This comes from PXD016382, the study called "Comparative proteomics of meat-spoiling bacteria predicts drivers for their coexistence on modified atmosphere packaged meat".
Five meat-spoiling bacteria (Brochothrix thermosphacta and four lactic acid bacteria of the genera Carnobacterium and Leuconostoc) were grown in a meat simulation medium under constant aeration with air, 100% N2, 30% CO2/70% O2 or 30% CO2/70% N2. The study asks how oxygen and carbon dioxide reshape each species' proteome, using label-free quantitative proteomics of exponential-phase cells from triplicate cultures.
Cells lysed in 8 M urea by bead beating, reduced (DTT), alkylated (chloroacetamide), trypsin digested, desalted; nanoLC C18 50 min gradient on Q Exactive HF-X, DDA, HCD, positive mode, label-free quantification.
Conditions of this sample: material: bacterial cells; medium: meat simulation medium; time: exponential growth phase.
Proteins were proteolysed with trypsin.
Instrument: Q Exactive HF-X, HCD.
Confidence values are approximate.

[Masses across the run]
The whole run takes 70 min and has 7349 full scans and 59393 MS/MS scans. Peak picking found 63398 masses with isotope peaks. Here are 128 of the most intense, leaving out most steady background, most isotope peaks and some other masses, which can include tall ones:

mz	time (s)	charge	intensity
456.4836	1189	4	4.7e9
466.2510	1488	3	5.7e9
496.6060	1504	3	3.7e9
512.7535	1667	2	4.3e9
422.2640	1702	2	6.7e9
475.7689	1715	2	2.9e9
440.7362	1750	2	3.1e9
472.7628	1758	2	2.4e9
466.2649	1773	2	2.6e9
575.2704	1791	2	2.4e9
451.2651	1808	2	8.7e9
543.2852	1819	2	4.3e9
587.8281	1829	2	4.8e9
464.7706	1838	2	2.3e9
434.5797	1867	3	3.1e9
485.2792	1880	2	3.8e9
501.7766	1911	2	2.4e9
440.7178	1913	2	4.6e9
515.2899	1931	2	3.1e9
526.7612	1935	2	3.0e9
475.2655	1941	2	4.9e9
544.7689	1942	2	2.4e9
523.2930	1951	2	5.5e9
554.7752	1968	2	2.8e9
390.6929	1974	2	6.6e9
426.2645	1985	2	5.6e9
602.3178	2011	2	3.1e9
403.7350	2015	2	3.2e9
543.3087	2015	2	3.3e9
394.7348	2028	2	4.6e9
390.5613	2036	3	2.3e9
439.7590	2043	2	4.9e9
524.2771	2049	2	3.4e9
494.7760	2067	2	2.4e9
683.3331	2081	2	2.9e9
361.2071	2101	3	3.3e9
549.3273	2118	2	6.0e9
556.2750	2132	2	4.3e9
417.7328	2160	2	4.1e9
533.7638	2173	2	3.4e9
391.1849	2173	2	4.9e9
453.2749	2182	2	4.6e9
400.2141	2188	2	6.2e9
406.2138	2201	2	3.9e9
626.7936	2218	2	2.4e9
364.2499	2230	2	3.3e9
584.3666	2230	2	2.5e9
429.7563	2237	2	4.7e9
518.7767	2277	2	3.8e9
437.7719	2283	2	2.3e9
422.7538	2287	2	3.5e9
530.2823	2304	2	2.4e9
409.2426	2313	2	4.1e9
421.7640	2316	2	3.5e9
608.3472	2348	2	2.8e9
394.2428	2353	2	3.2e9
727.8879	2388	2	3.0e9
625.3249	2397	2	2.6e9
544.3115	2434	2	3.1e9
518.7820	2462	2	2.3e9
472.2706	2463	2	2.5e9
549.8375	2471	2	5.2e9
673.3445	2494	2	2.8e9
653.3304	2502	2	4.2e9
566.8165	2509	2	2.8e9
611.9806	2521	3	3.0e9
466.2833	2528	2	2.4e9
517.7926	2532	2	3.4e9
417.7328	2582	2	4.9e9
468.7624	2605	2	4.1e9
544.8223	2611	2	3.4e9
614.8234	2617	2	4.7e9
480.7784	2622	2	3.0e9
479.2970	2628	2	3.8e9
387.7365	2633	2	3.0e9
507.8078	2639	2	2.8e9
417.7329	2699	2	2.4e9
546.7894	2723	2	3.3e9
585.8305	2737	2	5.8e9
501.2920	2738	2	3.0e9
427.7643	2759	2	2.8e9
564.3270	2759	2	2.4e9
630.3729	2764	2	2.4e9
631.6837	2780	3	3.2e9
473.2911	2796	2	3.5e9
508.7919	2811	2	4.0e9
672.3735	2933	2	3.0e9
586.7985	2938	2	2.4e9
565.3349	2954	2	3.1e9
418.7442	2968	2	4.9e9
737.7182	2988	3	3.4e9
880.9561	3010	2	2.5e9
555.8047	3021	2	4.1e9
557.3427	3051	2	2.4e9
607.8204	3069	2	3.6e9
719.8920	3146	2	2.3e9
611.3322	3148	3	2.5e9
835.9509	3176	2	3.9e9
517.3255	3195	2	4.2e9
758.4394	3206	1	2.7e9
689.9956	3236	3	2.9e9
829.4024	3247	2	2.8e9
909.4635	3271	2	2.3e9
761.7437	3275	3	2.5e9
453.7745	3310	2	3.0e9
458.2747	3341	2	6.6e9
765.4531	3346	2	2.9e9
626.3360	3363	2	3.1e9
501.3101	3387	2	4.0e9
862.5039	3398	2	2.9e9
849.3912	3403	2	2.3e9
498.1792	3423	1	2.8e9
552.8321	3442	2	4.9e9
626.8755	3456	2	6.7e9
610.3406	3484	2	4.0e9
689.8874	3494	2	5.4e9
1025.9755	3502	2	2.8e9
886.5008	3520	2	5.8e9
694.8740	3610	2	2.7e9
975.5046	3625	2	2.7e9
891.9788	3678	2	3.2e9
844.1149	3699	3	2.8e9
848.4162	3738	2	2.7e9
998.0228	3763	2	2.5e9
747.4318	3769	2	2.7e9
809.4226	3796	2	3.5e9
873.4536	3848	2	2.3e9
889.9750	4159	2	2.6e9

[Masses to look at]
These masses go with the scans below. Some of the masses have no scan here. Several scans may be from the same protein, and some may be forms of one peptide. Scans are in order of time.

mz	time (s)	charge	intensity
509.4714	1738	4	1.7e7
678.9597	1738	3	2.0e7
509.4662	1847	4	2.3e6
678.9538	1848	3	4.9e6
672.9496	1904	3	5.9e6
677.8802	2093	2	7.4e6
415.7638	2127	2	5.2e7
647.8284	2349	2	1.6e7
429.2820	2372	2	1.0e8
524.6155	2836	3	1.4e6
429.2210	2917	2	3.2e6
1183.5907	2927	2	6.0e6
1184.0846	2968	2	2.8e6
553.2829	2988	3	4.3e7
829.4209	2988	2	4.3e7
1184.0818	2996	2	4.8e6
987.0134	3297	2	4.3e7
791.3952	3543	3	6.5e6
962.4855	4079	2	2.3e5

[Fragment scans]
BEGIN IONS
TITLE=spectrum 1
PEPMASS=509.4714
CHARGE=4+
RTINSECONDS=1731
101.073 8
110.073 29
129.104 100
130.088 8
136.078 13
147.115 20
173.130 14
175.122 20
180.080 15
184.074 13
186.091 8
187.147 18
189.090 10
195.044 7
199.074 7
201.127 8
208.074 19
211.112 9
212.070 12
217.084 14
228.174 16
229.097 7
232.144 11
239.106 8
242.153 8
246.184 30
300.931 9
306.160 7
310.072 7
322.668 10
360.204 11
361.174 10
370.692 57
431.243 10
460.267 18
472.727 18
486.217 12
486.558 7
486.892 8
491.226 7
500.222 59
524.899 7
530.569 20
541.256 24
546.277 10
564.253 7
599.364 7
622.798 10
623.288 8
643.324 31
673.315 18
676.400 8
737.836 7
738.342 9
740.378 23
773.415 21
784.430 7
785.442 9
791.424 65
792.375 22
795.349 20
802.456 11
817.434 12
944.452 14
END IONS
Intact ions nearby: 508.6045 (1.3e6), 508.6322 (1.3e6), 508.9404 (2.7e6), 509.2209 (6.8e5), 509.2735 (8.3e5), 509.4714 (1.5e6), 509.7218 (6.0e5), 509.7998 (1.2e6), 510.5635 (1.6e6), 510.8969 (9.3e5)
Best hit: NNDTDETYHGFENHQGR with an M+1 precursor, probability 99%
Protein: Lipid II isoglutaminyl synthase (glutamine-hydrolyzing) subunit GatD (gatD, A0ABP2B7R9)
Assigned peaks:
- 110.073: immonium H
- 541.256: y9²⁺
- 530.569: y13³⁺
- 795.349: y13²⁺
- 175.122: y1
- 472.727: y8²⁺
- 673.315: y11²⁺
- 944.452: y8
- 136.078: immonium Y
- 212.070: b2-NH3
- 360.204: y3
- 232.144: y2
- 361.174: y9³⁺
- 738.342: y12²⁺ isotope
- 101.073: immonium Q
- 306.160: y5²⁺
- 737.836: y12²⁺
- 564.253: y14³⁺
- 229.097: b2

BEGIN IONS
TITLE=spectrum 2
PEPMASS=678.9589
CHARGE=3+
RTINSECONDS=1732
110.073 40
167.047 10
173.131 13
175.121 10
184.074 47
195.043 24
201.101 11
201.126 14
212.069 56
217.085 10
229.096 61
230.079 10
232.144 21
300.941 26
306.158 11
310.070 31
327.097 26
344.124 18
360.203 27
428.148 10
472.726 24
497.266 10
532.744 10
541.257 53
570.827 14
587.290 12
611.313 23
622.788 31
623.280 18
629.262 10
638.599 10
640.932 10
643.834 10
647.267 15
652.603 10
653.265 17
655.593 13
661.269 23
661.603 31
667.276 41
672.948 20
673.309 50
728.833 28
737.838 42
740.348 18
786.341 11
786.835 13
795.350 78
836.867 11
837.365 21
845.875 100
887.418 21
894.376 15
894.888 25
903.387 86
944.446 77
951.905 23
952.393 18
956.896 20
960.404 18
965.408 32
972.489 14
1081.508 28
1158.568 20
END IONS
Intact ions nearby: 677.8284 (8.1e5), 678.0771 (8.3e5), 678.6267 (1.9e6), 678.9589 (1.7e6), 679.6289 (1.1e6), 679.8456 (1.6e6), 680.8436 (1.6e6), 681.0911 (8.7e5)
Best hit: NNDTDETYHGFENHQGR with an M+1 precursor, probability 99%
Protein: Lipid II isoglutaminyl synthase (glutamine-hydrolyzing) subunit GatD (gatD, A0ABP2B7R9)
Assigned peaks:
- 845.875: y14²⁺
- 903.387: y15²⁺
- 795.350: y13²⁺
- 944.446: y8
- 229.096: b2
- 212.069: b2-NH3
- 541.257: y9²⁺
- 673.309: y11²⁺
- 737.838: y12²⁺
- 110.073: immonium H
- 622.788: y10²⁺
- 1081.508: y9
- 728.833: y12-H2O²⁺
- 360.203: y3
- 327.097: b3-NH3
- 472.726: y8²⁺
- 951.905: y16-NH3²⁺
- 611.313: y5
- 837.365: y14-NH3²⁺
- 232.144: y2
- 887.418: y7
- 672.948: parent-NH3³⁺
- 740.348: y6
- 960.404: y16²⁺
- 344.124: b3
- 894.376: y15-H2O²⁺
- 786.835: y13-NH3²⁺
- 201.101: a2
- 306.158: y5²⁺
- 786.341: y13-H2O²⁺
- 836.867: y14-H2O²⁺
- 532.744: y9-NH3²⁺
- 497.266: y4
- 217.085: internal DT
- 230.079: internal ND
- 428.148: b4-NH3
- 175.121: y1

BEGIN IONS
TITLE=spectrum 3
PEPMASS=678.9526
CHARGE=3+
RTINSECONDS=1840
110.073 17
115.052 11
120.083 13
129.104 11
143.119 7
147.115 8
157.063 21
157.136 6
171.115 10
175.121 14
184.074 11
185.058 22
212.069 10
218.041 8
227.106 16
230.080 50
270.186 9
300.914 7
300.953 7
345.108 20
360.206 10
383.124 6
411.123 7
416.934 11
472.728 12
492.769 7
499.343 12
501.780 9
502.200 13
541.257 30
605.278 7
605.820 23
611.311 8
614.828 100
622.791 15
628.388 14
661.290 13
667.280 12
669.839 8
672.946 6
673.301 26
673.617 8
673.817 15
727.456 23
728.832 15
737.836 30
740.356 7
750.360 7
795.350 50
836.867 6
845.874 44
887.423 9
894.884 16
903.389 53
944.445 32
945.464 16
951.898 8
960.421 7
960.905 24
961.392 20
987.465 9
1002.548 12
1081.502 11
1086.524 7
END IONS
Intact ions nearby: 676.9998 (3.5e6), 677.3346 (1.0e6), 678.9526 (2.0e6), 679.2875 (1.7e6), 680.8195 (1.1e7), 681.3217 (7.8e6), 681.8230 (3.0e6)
Best hit: NN[Deamidated]DTDETYHGFENHQGR, probability 85%; else N[Deamidated]NDTDETYHGFENHQGR, probability 10%
Protein: Lipid II isoglutaminyl synthase (glutamine-hydrolyzing) subunit GatD (gatD, A0ABP2B7R9)
Assigned peaks, taking the likeliest candidate:
- 903.389: y15²⁺
- 230.080: b2
- 795.350: y13²⁺
- 845.874: y14²⁺
- 944.445: y8
- 737.836: y12²⁺
- 541.257: y9²⁺
- 960.905: y16²⁺
- 345.108: b3
- 110.073: immonium H
- 894.884: y15-NH3²⁺
- 728.832: y12-H2O²⁺
- 622.791: y10²⁺
- 175.121: y1
- 120.083: immonium F
- 472.728: y8²⁺
- 1081.502: y9
- 360.206: y3
- 212.069: b2-H2O
- 887.423: y7
- 951.898: y16-H2O²⁺
- 611.311: y5
- 740.356: y6
- 672.946: parent-H2O³⁺
- 836.867: y14-H2O²⁺

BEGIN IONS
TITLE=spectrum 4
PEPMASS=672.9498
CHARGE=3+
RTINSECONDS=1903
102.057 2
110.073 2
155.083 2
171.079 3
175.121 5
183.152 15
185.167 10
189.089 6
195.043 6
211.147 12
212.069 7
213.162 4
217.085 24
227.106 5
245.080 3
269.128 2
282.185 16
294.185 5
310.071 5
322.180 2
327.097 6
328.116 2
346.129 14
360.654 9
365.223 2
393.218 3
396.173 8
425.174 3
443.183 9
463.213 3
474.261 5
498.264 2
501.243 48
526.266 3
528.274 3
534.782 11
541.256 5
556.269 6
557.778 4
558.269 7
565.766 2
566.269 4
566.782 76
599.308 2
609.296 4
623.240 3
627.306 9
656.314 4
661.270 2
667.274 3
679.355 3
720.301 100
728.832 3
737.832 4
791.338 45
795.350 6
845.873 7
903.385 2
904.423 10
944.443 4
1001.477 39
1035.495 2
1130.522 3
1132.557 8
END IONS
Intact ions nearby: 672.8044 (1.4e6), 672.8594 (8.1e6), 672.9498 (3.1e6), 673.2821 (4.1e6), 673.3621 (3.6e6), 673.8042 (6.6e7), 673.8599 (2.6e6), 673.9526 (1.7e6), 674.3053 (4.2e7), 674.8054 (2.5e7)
Best hit: N[Ammonia-loss]NDTDETYHGFENHQGR, probability 20%; else NN[Ammonia-loss]DTDETYHGFENHQGR, probability 20%
Protein: Lipid II isoglutaminyl synthase (glutamine-hydrolyzing) subunit GatD (gatD, A0ABP2B7R9), if the peptide is right
Assigned peaks, taking the likeliest candidate:
- 212.069: b2
- 845.873: y14²⁺
- 195.043: b2-NH3
- 327.097: b3
- 795.350: y13²⁺
- 541.256: y9²⁺
- 175.121: y1
- 310.071: b3-NH3
- 944.443: y8
- 737.832: y12²⁺
- 728.832: y12-H2O²⁺
- 667.274: parent-NH3³⁺
- 102.057: immonium E
- 903.385: y15²⁺
- 110.073: immonium H

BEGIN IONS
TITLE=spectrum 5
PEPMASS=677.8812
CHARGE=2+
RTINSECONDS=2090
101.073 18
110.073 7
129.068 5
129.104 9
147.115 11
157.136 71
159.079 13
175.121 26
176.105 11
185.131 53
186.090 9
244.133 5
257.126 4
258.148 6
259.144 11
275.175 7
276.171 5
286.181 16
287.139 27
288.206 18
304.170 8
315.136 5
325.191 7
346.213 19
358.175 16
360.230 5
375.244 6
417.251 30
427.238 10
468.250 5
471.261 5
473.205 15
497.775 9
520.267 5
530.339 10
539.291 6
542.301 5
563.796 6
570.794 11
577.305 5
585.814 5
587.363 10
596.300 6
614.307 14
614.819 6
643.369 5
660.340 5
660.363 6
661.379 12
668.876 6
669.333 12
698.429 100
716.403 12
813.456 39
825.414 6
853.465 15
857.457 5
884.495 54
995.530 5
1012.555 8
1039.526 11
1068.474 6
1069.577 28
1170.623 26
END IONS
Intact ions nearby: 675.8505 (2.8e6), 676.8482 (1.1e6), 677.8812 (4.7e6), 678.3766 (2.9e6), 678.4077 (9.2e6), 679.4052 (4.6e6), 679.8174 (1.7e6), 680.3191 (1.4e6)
Best hit: AITGQADPALAAQK, probability 99%
Protein: 3-hexulose-6-phosphate synthase (C122C_1305, A0A9Q3SX01)
Assigned peaks:
- 698.429: y7
- 157.136: a2
- 884.495: y9
- 185.131: b2
- 813.456: y8
- 417.251: y4
- 1069.577: y11
- 287.139: internal TGQ
- 1170.623: y12
- 346.213: y3
- 101.073: immonium Q
- 286.181: b3
- 358.175: internal TGQA
- 159.079: internal TG
- 147.115: y1
- 530.339: y5
- 186.090: internal GQ
- 497.775: y10-H2O²⁺
- 129.104: y1-H2O
- 1012.555: y10
- 275.175: y2
- 325.191: b4-H2O
- 258.148: y2-NH3
- 668.876: parent-H2O²⁺
- 825.414: b9
- 471.261: b5
- 995.530: y10-NH3
- 315.136: internal QAD
- 542.301: b6
- 577.305: y12-NH3²⁺
- 585.814: y12²⁺
- 257.126: internal GQA

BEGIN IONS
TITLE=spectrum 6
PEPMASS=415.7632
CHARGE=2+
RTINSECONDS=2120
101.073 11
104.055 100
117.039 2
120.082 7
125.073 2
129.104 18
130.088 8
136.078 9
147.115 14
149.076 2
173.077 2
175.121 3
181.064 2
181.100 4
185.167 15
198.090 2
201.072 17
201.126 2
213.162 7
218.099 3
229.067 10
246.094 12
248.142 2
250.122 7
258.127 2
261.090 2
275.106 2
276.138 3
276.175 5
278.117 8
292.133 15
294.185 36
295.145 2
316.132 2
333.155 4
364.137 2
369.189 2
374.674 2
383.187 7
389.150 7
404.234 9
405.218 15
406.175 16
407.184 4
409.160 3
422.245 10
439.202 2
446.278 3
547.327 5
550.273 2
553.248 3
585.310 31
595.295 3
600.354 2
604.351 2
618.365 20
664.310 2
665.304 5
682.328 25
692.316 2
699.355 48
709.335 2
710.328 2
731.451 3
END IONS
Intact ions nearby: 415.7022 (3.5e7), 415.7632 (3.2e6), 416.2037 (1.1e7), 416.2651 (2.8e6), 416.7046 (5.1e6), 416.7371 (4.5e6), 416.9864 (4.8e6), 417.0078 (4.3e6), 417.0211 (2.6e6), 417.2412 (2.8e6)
Best hit: VIATNGKK, probability 90%
Assigned peaks:
- 618.365: y6
- 129.104: y1-H2O
- 185.167: a2
- 147.115: y1
- 130.088: y1-NH3
- 213.162: b2
- 547.327: y5
- 731.451: y7
- 446.278: y4
- 600.354: y6-H2O

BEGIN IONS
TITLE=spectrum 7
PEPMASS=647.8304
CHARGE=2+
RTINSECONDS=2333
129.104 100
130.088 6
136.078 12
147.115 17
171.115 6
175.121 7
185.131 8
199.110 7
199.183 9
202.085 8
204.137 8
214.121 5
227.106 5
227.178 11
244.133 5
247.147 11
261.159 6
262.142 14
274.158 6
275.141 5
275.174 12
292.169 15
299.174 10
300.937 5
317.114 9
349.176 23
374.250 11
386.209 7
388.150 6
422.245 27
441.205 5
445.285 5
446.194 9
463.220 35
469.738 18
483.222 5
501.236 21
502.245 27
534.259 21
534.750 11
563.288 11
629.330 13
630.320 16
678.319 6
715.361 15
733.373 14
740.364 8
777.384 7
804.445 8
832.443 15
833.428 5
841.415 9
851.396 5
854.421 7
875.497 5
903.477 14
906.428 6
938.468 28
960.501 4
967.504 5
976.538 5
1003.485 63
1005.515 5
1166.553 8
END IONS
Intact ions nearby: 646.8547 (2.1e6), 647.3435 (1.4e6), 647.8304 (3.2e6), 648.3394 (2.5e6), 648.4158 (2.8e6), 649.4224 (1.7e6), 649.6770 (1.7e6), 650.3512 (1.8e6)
Best hit: KYPEVDWTEK, probability 99%
Protein: Lipid II isoglutaminyl synthase (glutamine-hydrolyzing) subunit GatD (gatD, A0ABP2B7R9)
Assigned peaks:
- 129.104: y1-H2O
- 1003.485: y8
- 502.245: y8²⁺
- 501.236: b4-NH3
- 147.115: y1
- 292.169: b2
- 136.078: immonium Y
- 563.288: y4
- 1166.553: y9
- 777.384: y6
- 678.319: y5
- 130.088: y1-NH3
- 906.428: y7
- 274.158: b2-H2O
- 441.205: internal PEVD
- 275.141: b2-NH3
Likely co-fragmented peptide: FRGDGISVATPTGSTAYNK [z=3] - y2 261.159, b7 733.373, y7 740.364, b8 832.443, y8 841.415, b9 903.477, y9 938.468

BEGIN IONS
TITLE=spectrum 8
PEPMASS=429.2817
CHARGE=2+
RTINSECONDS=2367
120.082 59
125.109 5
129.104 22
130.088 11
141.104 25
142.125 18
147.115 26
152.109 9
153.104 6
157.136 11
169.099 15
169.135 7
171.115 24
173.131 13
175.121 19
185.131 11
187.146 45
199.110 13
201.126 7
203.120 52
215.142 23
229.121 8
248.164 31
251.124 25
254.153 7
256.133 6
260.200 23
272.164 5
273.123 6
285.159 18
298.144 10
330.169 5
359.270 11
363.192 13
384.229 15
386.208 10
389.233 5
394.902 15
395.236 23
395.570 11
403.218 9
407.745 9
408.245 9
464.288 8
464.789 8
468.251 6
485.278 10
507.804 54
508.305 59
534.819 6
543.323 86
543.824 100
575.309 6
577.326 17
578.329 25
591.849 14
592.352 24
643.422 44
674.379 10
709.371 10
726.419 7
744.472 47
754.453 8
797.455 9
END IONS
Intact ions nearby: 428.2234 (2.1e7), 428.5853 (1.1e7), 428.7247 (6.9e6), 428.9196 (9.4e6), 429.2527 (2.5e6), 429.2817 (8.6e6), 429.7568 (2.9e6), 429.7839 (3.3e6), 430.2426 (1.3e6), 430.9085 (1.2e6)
Best hit: LTGNIVIK, probability 99%
Protein: Lipid II isoglutaminyl synthase (glutamine-hydrolyzing) subunit GatD (gatD, A0ABP2B7R9)
Assigned peaks:
- 744.472: y7
- 187.146: a2
- 643.422: y6
- 147.115: y1
- 215.142: b2
- 260.200: y2
- 129.104: y1-H2O
- 285.159: internal GNI
- 384.229: internal GNIV
- 130.088: y1-NH3
- 359.270: y3
- 386.208: b4
- 254.153: b3-H2O
- 273.123: internal TGN
- 272.164: b3

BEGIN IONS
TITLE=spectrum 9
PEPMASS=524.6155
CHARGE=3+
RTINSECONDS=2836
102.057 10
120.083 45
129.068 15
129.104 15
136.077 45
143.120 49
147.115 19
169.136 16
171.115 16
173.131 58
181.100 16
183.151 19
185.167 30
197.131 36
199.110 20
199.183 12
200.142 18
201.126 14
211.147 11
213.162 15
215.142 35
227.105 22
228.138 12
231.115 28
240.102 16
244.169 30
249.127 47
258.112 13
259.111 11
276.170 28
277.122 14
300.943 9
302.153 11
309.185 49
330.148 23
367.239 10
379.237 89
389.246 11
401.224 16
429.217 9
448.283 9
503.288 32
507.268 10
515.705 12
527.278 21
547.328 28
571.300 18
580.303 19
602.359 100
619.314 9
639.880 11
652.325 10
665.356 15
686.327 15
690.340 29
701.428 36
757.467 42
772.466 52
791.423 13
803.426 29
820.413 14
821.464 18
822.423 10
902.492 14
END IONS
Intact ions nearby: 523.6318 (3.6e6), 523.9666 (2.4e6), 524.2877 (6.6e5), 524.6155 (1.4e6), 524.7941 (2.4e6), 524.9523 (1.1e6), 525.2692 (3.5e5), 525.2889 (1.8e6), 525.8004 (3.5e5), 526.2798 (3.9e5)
Best hit: EIGIEQVIYHQSR, probability 99%
Protein: 3-hexulose-6-phosphate synthase (C122C_1305, A0A9Q3SX01)
Assigned peaks:
- 136.077: immonium Y
- 215.142: a2
- 803.426: y6
- 690.340: y5
- 527.278: y4
- 580.303: y9²⁺
- 571.300: y9-H2O²⁺
- 665.356: y11²⁺
- 902.492: y7
- 102.057: a1
- 507.268: y8-NH3²⁺
Likely co-fragmented peptide: EFAVVNLEK [z=2] - y1 147.115, b2 277.122, y3 389.246, y4 503.288, y5 602.359, y6 701.428, y7 772.466

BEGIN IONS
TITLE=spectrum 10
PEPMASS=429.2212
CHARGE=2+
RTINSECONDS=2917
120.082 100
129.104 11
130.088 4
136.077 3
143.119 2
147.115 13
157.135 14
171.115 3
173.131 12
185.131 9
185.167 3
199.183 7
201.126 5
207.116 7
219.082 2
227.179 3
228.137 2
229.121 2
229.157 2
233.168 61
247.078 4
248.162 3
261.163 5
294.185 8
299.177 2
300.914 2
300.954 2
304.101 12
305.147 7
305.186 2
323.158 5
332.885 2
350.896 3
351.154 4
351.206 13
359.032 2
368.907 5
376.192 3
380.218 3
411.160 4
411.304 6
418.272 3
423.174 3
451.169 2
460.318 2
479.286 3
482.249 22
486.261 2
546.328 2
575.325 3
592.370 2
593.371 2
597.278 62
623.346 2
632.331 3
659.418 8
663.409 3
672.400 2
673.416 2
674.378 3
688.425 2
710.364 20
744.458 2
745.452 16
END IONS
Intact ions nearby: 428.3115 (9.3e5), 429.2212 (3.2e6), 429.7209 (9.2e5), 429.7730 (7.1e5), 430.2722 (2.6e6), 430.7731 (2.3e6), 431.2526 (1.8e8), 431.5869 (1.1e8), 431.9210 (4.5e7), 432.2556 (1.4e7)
Best hit: FIDMGFK, probability 99%
Protein: 3-hexulose-6-phosphate synthase (C122C_1305, A0A9Q3SX01)
Assigned peaks:
- 120.082: immonium F
- 597.278: y5
- 233.168: a2
- 482.249: y4
- 710.364: y6
- 351.206: y3
- 147.115: y1
- 304.101: internal DMG
- 129.104: y1-H2O
- 294.185: y2
- 261.163: b2
- 201.126: internal ID-CO
- 247.078: internal DM
- 130.088: y1-NH3
- 376.192: b3
- 451.169: internal DMGF
- 229.121: internal ID
- 219.082: internal DM-CO

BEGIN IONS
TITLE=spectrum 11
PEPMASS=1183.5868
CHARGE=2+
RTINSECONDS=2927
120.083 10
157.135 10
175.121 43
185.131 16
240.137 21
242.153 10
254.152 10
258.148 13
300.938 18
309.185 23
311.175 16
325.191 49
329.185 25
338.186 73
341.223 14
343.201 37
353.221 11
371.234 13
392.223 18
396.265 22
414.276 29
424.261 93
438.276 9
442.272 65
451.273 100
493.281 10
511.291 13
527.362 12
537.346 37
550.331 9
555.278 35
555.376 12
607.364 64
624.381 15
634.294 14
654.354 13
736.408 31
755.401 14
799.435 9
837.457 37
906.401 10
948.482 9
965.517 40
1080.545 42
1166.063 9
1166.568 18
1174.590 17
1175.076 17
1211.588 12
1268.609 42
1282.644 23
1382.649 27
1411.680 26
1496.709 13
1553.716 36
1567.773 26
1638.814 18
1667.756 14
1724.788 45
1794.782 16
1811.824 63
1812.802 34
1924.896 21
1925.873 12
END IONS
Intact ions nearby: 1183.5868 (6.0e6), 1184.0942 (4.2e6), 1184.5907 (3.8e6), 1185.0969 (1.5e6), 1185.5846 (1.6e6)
Best hit: ALGTVISGNGNNGMDQTEGVIYR, probability 99%
Protein: Lipid II isoglutaminyl synthase (glutamine-hydrolyzing) subunit GatD (gatD, A0ABP2B7R9)
Assigned peaks:
- 451.273: y3
- 424.261: b5-H2O
- 338.186: y2
- 442.272: b5
- 607.364: y5
- 1811.824: y17
- 325.191: b4-H2O
- 1724.788: y16
- 175.121: y1
- 1080.545: y9
- 1268.609: y11
- 965.517: y8
- 537.346: b6-H2O
- 837.457: y7
- 343.201: b4
- 1553.716: y14
- 736.408: y6
- 414.276: a5
- 1382.649: y12
- 240.137: internal GTV-H2O
- 1924.896: y18
- 1174.590: parent-H2O²⁺
- 1175.076: parent-NH3²⁺
- 1794.782: y17-NH3
- 185.131: b2
- 624.381: b7-H2O
- 1667.756: y15
- 371.234: internal LGTV
- 1496.709: y13
- 258.148: internal GTV
- 1211.588: y10
- 242.153: b3
- 157.135: a2
- 948.482: y8-NH3

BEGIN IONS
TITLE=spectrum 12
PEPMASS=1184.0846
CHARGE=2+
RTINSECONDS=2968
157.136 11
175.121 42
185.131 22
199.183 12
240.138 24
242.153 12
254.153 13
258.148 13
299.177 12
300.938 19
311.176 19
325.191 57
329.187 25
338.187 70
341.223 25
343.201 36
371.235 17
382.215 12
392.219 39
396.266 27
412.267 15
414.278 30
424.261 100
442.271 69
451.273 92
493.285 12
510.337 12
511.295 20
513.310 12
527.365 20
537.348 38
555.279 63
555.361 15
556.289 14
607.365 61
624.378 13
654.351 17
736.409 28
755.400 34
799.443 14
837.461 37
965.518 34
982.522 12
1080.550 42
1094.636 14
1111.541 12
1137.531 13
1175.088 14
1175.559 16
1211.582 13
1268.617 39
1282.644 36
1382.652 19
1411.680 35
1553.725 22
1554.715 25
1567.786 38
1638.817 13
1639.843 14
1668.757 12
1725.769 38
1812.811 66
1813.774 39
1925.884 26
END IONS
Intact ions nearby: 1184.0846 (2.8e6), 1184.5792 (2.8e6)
Against scan 11, this peptide measures about 1.00 Da heavier. Recurring here: that scan's y6, y7, y8, y9, y10, y11, y12 and y14. Shifted by that mass: that scan's y15 to 1668.757, y16 to 1725.769, y17 to 1812.811, y18 to 1925.884.
Best hit: ALGTVISGN[Deamidated]GNNGMDQTEGVIYR, probability 85%; else ALGTVISGNGN[Deamidated]NGMDQTEGVIYR, probability 10%
Protein: Lipid II isoglutaminyl synthase (glutamine-hydrolyzing) subunit GatD (gatD, A0ABP2B7R9)
Assigned peaks, taking the likeliest candidate:
- 424.261: b5-H2O
- 451.273: y3
- 338.187: y2
- 442.271: b5
- 1812.811: y17
- 607.365: y5
- 325.191: b4-H2O
- 1080.550: y9
- 175.121: y1
- 1268.617: y11
- 1725.769: y16
- 537.348: b6-H2O
- 837.461: y7
- 343.201: b4
- 965.518: y8
- 414.278: a5
- 736.409: y6
- 1925.884: y18
- 240.138: internal GTV-H2O
- 185.131: b2
- 1553.725: y14
- 527.365: a6
- 1382.652: y12
- 371.235: internal LGTV
- 1175.559: parent-NH3²⁺
- 555.361: b6
- 1175.088: parent-H2O²⁺
- 624.378: b7-H2O
- 258.148: internal GTV
- 1211.582: y10
- 1668.757: y15
- 242.153: b3
- 157.136: a2

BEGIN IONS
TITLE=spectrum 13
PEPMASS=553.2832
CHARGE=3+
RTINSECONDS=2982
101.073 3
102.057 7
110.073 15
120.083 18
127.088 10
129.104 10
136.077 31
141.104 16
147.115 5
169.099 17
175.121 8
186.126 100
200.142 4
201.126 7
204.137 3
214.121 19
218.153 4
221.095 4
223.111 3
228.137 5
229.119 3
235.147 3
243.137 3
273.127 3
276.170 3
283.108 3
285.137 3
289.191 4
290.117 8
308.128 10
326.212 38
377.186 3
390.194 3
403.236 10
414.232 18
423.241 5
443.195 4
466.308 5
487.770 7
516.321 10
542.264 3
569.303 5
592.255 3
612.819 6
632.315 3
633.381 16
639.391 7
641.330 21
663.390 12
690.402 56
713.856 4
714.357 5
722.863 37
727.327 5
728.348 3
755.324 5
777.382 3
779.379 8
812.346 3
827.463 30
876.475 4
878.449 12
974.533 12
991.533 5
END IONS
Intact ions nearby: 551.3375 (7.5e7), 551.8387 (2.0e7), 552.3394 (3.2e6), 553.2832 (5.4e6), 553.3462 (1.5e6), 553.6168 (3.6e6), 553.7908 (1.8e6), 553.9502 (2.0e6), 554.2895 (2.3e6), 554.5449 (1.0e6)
Best hit: NVYGSYFHGPIFTR, probability 99%
Protein: Lipid II isoglutaminyl synthase (glutamine-hydrolyzing) subunit GatD (gatD, A0ABP2B7R9)
Assigned peaks:
- 186.126: a2
- 690.402: y6
- 722.863: y12²⁺
- 136.077: immonium Y
- 827.463: y7
- 641.330: y11²⁺
- 214.121: b2
- 120.083: immonium F
- 414.232: y7²⁺
- 633.381: y5
- 110.073: immonium H
- 974.533: y8
- 308.128: internal YGS
- 175.121: y1
- 290.117: internal YGS-H2O
- 487.770: y8²⁺
- 612.819: y10²⁺
- 423.241: y3
- 714.357: y12-H2O²⁺ isotope
- 569.303: y9²⁺
- 221.095: internal YG
- 713.856: y12-H2O²⁺
- 276.170: y2
- 285.137: internal FH
- 377.186: b3
Likely co-fragmented peptide: LGEHNIDVLEGNEQFINAAK [z=4] - y1 147.115, y2 218.153, y3 289.191, y4 403.236, y5 516.321, y6 663.390, b7 779.379, b8 878.449, b9 991.533

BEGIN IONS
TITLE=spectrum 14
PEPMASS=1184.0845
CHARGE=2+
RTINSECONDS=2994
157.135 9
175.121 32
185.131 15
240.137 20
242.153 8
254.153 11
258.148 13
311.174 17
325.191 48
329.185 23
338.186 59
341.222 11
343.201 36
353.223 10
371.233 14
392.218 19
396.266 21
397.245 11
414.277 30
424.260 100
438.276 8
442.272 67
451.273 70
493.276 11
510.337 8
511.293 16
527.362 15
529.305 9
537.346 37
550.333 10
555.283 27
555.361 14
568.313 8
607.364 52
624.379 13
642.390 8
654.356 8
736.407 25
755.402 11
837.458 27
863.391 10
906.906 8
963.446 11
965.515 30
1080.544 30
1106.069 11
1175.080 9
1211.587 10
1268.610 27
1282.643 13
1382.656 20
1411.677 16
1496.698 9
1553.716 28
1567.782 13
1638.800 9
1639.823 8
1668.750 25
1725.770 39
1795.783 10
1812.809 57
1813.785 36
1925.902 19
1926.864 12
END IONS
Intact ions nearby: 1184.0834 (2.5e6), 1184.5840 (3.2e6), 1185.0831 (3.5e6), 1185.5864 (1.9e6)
The same precursor as scan 12 and at about the same time. The peaks in common include scan 12's y10, y11, y12, y14, y15, y16, y17 and y18.
Best hit: ALGTVISGN[Deamidated]GNNGMDQTEGVIYR, probability 99%
Protein: Lipid II isoglutaminyl synthase (glutamine-hydrolyzing) subunit GatD (gatD, A0ABP2B7R9)
Assigned peaks:
- 424.260: b5-H2O
- 451.273: y3
- 442.272: b5
- 338.186: y2
- 1812.809: y17
- 607.364: y5
- 325.191: b4-H2O
- 1725.770: y16
- 537.346: b6-H2O
- 343.201: b4
- 175.121: y1
- 1080.544: y9
- 965.515: y8
- 414.277: a5
- 1553.716: y14
- 1268.610: y11
- 837.458: y7
- 1668.750: y15
- 736.407: y6
- 240.137: internal GTV-H2O
- 1382.656: y12
- 1925.902: y18
- 527.362: a6
- 185.131: b2
- 555.361: b6
- 371.233: internal LGTV
- 624.379: b7-H2O
- 258.148: internal GTV
- 963.446: y18²⁺
- 863.391: y16²⁺
- 1795.783: y17-NH3
- 1211.587: y10
- 1496.698: y13
- 157.135: a2
- 1175.080: parent-H2O²⁺
- 906.906: y17²⁺
- 642.390: b7
- 242.153: b3

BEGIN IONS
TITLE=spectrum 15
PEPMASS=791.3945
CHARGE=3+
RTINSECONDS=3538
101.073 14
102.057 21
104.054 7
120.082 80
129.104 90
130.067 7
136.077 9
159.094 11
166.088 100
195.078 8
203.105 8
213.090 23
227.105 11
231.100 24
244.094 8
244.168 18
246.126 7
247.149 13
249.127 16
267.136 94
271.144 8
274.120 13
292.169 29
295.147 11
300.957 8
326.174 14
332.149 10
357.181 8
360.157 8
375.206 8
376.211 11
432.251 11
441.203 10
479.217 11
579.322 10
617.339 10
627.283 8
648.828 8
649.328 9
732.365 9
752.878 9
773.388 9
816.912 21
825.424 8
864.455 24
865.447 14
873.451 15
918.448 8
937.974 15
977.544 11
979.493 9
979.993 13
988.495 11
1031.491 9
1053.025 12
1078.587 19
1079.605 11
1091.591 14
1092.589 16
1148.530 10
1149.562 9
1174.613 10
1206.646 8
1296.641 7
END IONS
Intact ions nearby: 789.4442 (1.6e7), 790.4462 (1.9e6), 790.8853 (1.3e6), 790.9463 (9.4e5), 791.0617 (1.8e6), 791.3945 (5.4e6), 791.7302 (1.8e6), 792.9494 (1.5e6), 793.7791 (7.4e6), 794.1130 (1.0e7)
Best hit: KYPEVDWTEKLDQIETETF with an M+1 precursor, probability 99%
Protein: Lipid II isoglutaminyl synthase (glutamine-hydrolyzing) subunit GatD (gatD, A0ABP2B7R9)
Assigned peaks:
- 166.088: y1
- 267.136: y2
- 120.082: immonium F
- 292.169: b2
- 864.455: b14-H2O²⁺
- 231.100: internal TE
- 213.090: internal TE-H2O
- 102.057: immonium E
- 816.912: b13²⁺
- 249.127: y2-H2O
- 937.974: b15²⁺
- 873.451: b14²⁺
- 326.174: internal PEV
- 101.073: immonium Q
- 979.993: b16-NH3²⁺
- 1053.025: b17²⁺
- 159.094: immonium W
- 227.105: internal PE
- 479.217: y4-H2O
- 988.495: b16²⁺
- 617.339: b5
- 1148.530: b9
- 332.149: internal TET
- 441.203: internal PEVD
- 979.493: b16-H2O²⁺
- 752.878: b12²⁺
- 732.365: b6
- 1031.491: y17-H2O²⁺
- 136.077: immonium Y
- 203.105: internal TE-CO
- 918.448: b7
- 244.094: internal DQ
- 627.283: internal PEVDW
- 357.181: internal LDQ

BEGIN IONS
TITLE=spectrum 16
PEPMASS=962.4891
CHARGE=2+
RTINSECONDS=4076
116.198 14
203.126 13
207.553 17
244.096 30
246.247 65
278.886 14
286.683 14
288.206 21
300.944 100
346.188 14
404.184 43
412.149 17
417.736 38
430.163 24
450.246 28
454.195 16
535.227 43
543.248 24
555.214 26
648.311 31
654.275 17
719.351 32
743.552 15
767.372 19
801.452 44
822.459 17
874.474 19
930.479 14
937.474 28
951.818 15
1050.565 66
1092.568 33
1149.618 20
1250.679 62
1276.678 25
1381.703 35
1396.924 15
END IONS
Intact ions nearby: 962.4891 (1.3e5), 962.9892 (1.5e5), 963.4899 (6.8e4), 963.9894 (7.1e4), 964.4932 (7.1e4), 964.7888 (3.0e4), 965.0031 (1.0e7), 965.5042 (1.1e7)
Best hit: DAGADLMTVIDSATIATMK, probability 90%
Protein: 3-hexulose-6-phosphate synthase (C122C_1305, A0A9Q3SX01)
Assigned peaks:
- 1050.565: y10
- 1250.679: y12
- 244.096: b3
- 937.474: y9
- 450.246: y4
- 430.163: b5
- 543.248: b6
- 1149.618: y11
- 822.459: y8
- 412.149: b5-H2O

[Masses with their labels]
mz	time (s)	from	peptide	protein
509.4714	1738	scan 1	NNDTDETYHGFENHQGR with an M+1 precursor	gatD
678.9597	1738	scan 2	NNDTDETYHGFENHQGR with an M+1 precursor	gatD
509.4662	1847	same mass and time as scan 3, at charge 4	NN[Deamidated]DTDETYHGFENHQGR (site uncertain)	gatD
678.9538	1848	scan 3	NN[Deamidated]DTDETYHGFENHQGR (site uncertain)	gatD
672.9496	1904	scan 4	N[Ammonia-loss]NDTDETYHGFENHQGR (only a guess)	gatD, if the peptide is right
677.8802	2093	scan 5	AITGQADPALAAQK	3-hexulose-6-phosphate synthase (A0A9Q3SX01)
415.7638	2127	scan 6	VIATNGKK	-
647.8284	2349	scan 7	KYPEVDWTEK	gatD
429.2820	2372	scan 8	LTGNIVIK	gatD
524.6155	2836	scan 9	EIGIEQVIYHQSR	3-hexulose-6-phosphate synthase (A0A9Q3SX01)
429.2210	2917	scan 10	FIDMGFK	3-hexulose-6-phosphate synthase (A0A9Q3SX01)
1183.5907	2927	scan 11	ALGTVISGNGNNGMDQTEGVIYR	gatD
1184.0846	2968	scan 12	ALGTVISGN[Deamidated]GNNGMDQTEGVIYR (site uncertain)	gatD
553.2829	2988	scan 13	NVYGSYFHGPIFTR	gatD
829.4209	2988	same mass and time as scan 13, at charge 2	NVYGSYFHGPIFTR	gatD
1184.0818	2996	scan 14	ALGTVISGN[Deamidated]GNNGMDQTEGVIYR	gatD
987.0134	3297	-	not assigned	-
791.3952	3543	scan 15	KYPEVDWTEKLDQIETETF with an M+1 precursor	gatD
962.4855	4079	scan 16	DAGADLMTVIDSATIATMK	3-hexulose-6-phosphate synthase (A0A9Q3SX01)

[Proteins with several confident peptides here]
- Scans 1, 2, 3, 7, 8, 11, 12, 13, 14 and 15: 6 peptides of Lipid II isoglutaminyl synthase (glutamine-hydrolyzing) subunit GatD (gatD, A0ABP2B7R9). These scans cover residues 140-164, 173-209 and 225-243 of its 243 residues. Scan 4 may belong here too.
- Scans 5, 9, 10 and 16: 4 peptides of 3-hexulose-6-phosphate synthase (C122C_1305, A0A9Q3SX01). These scans cover residues 78-96, 123-135, 155-161 and 189-202 of its 212 residues.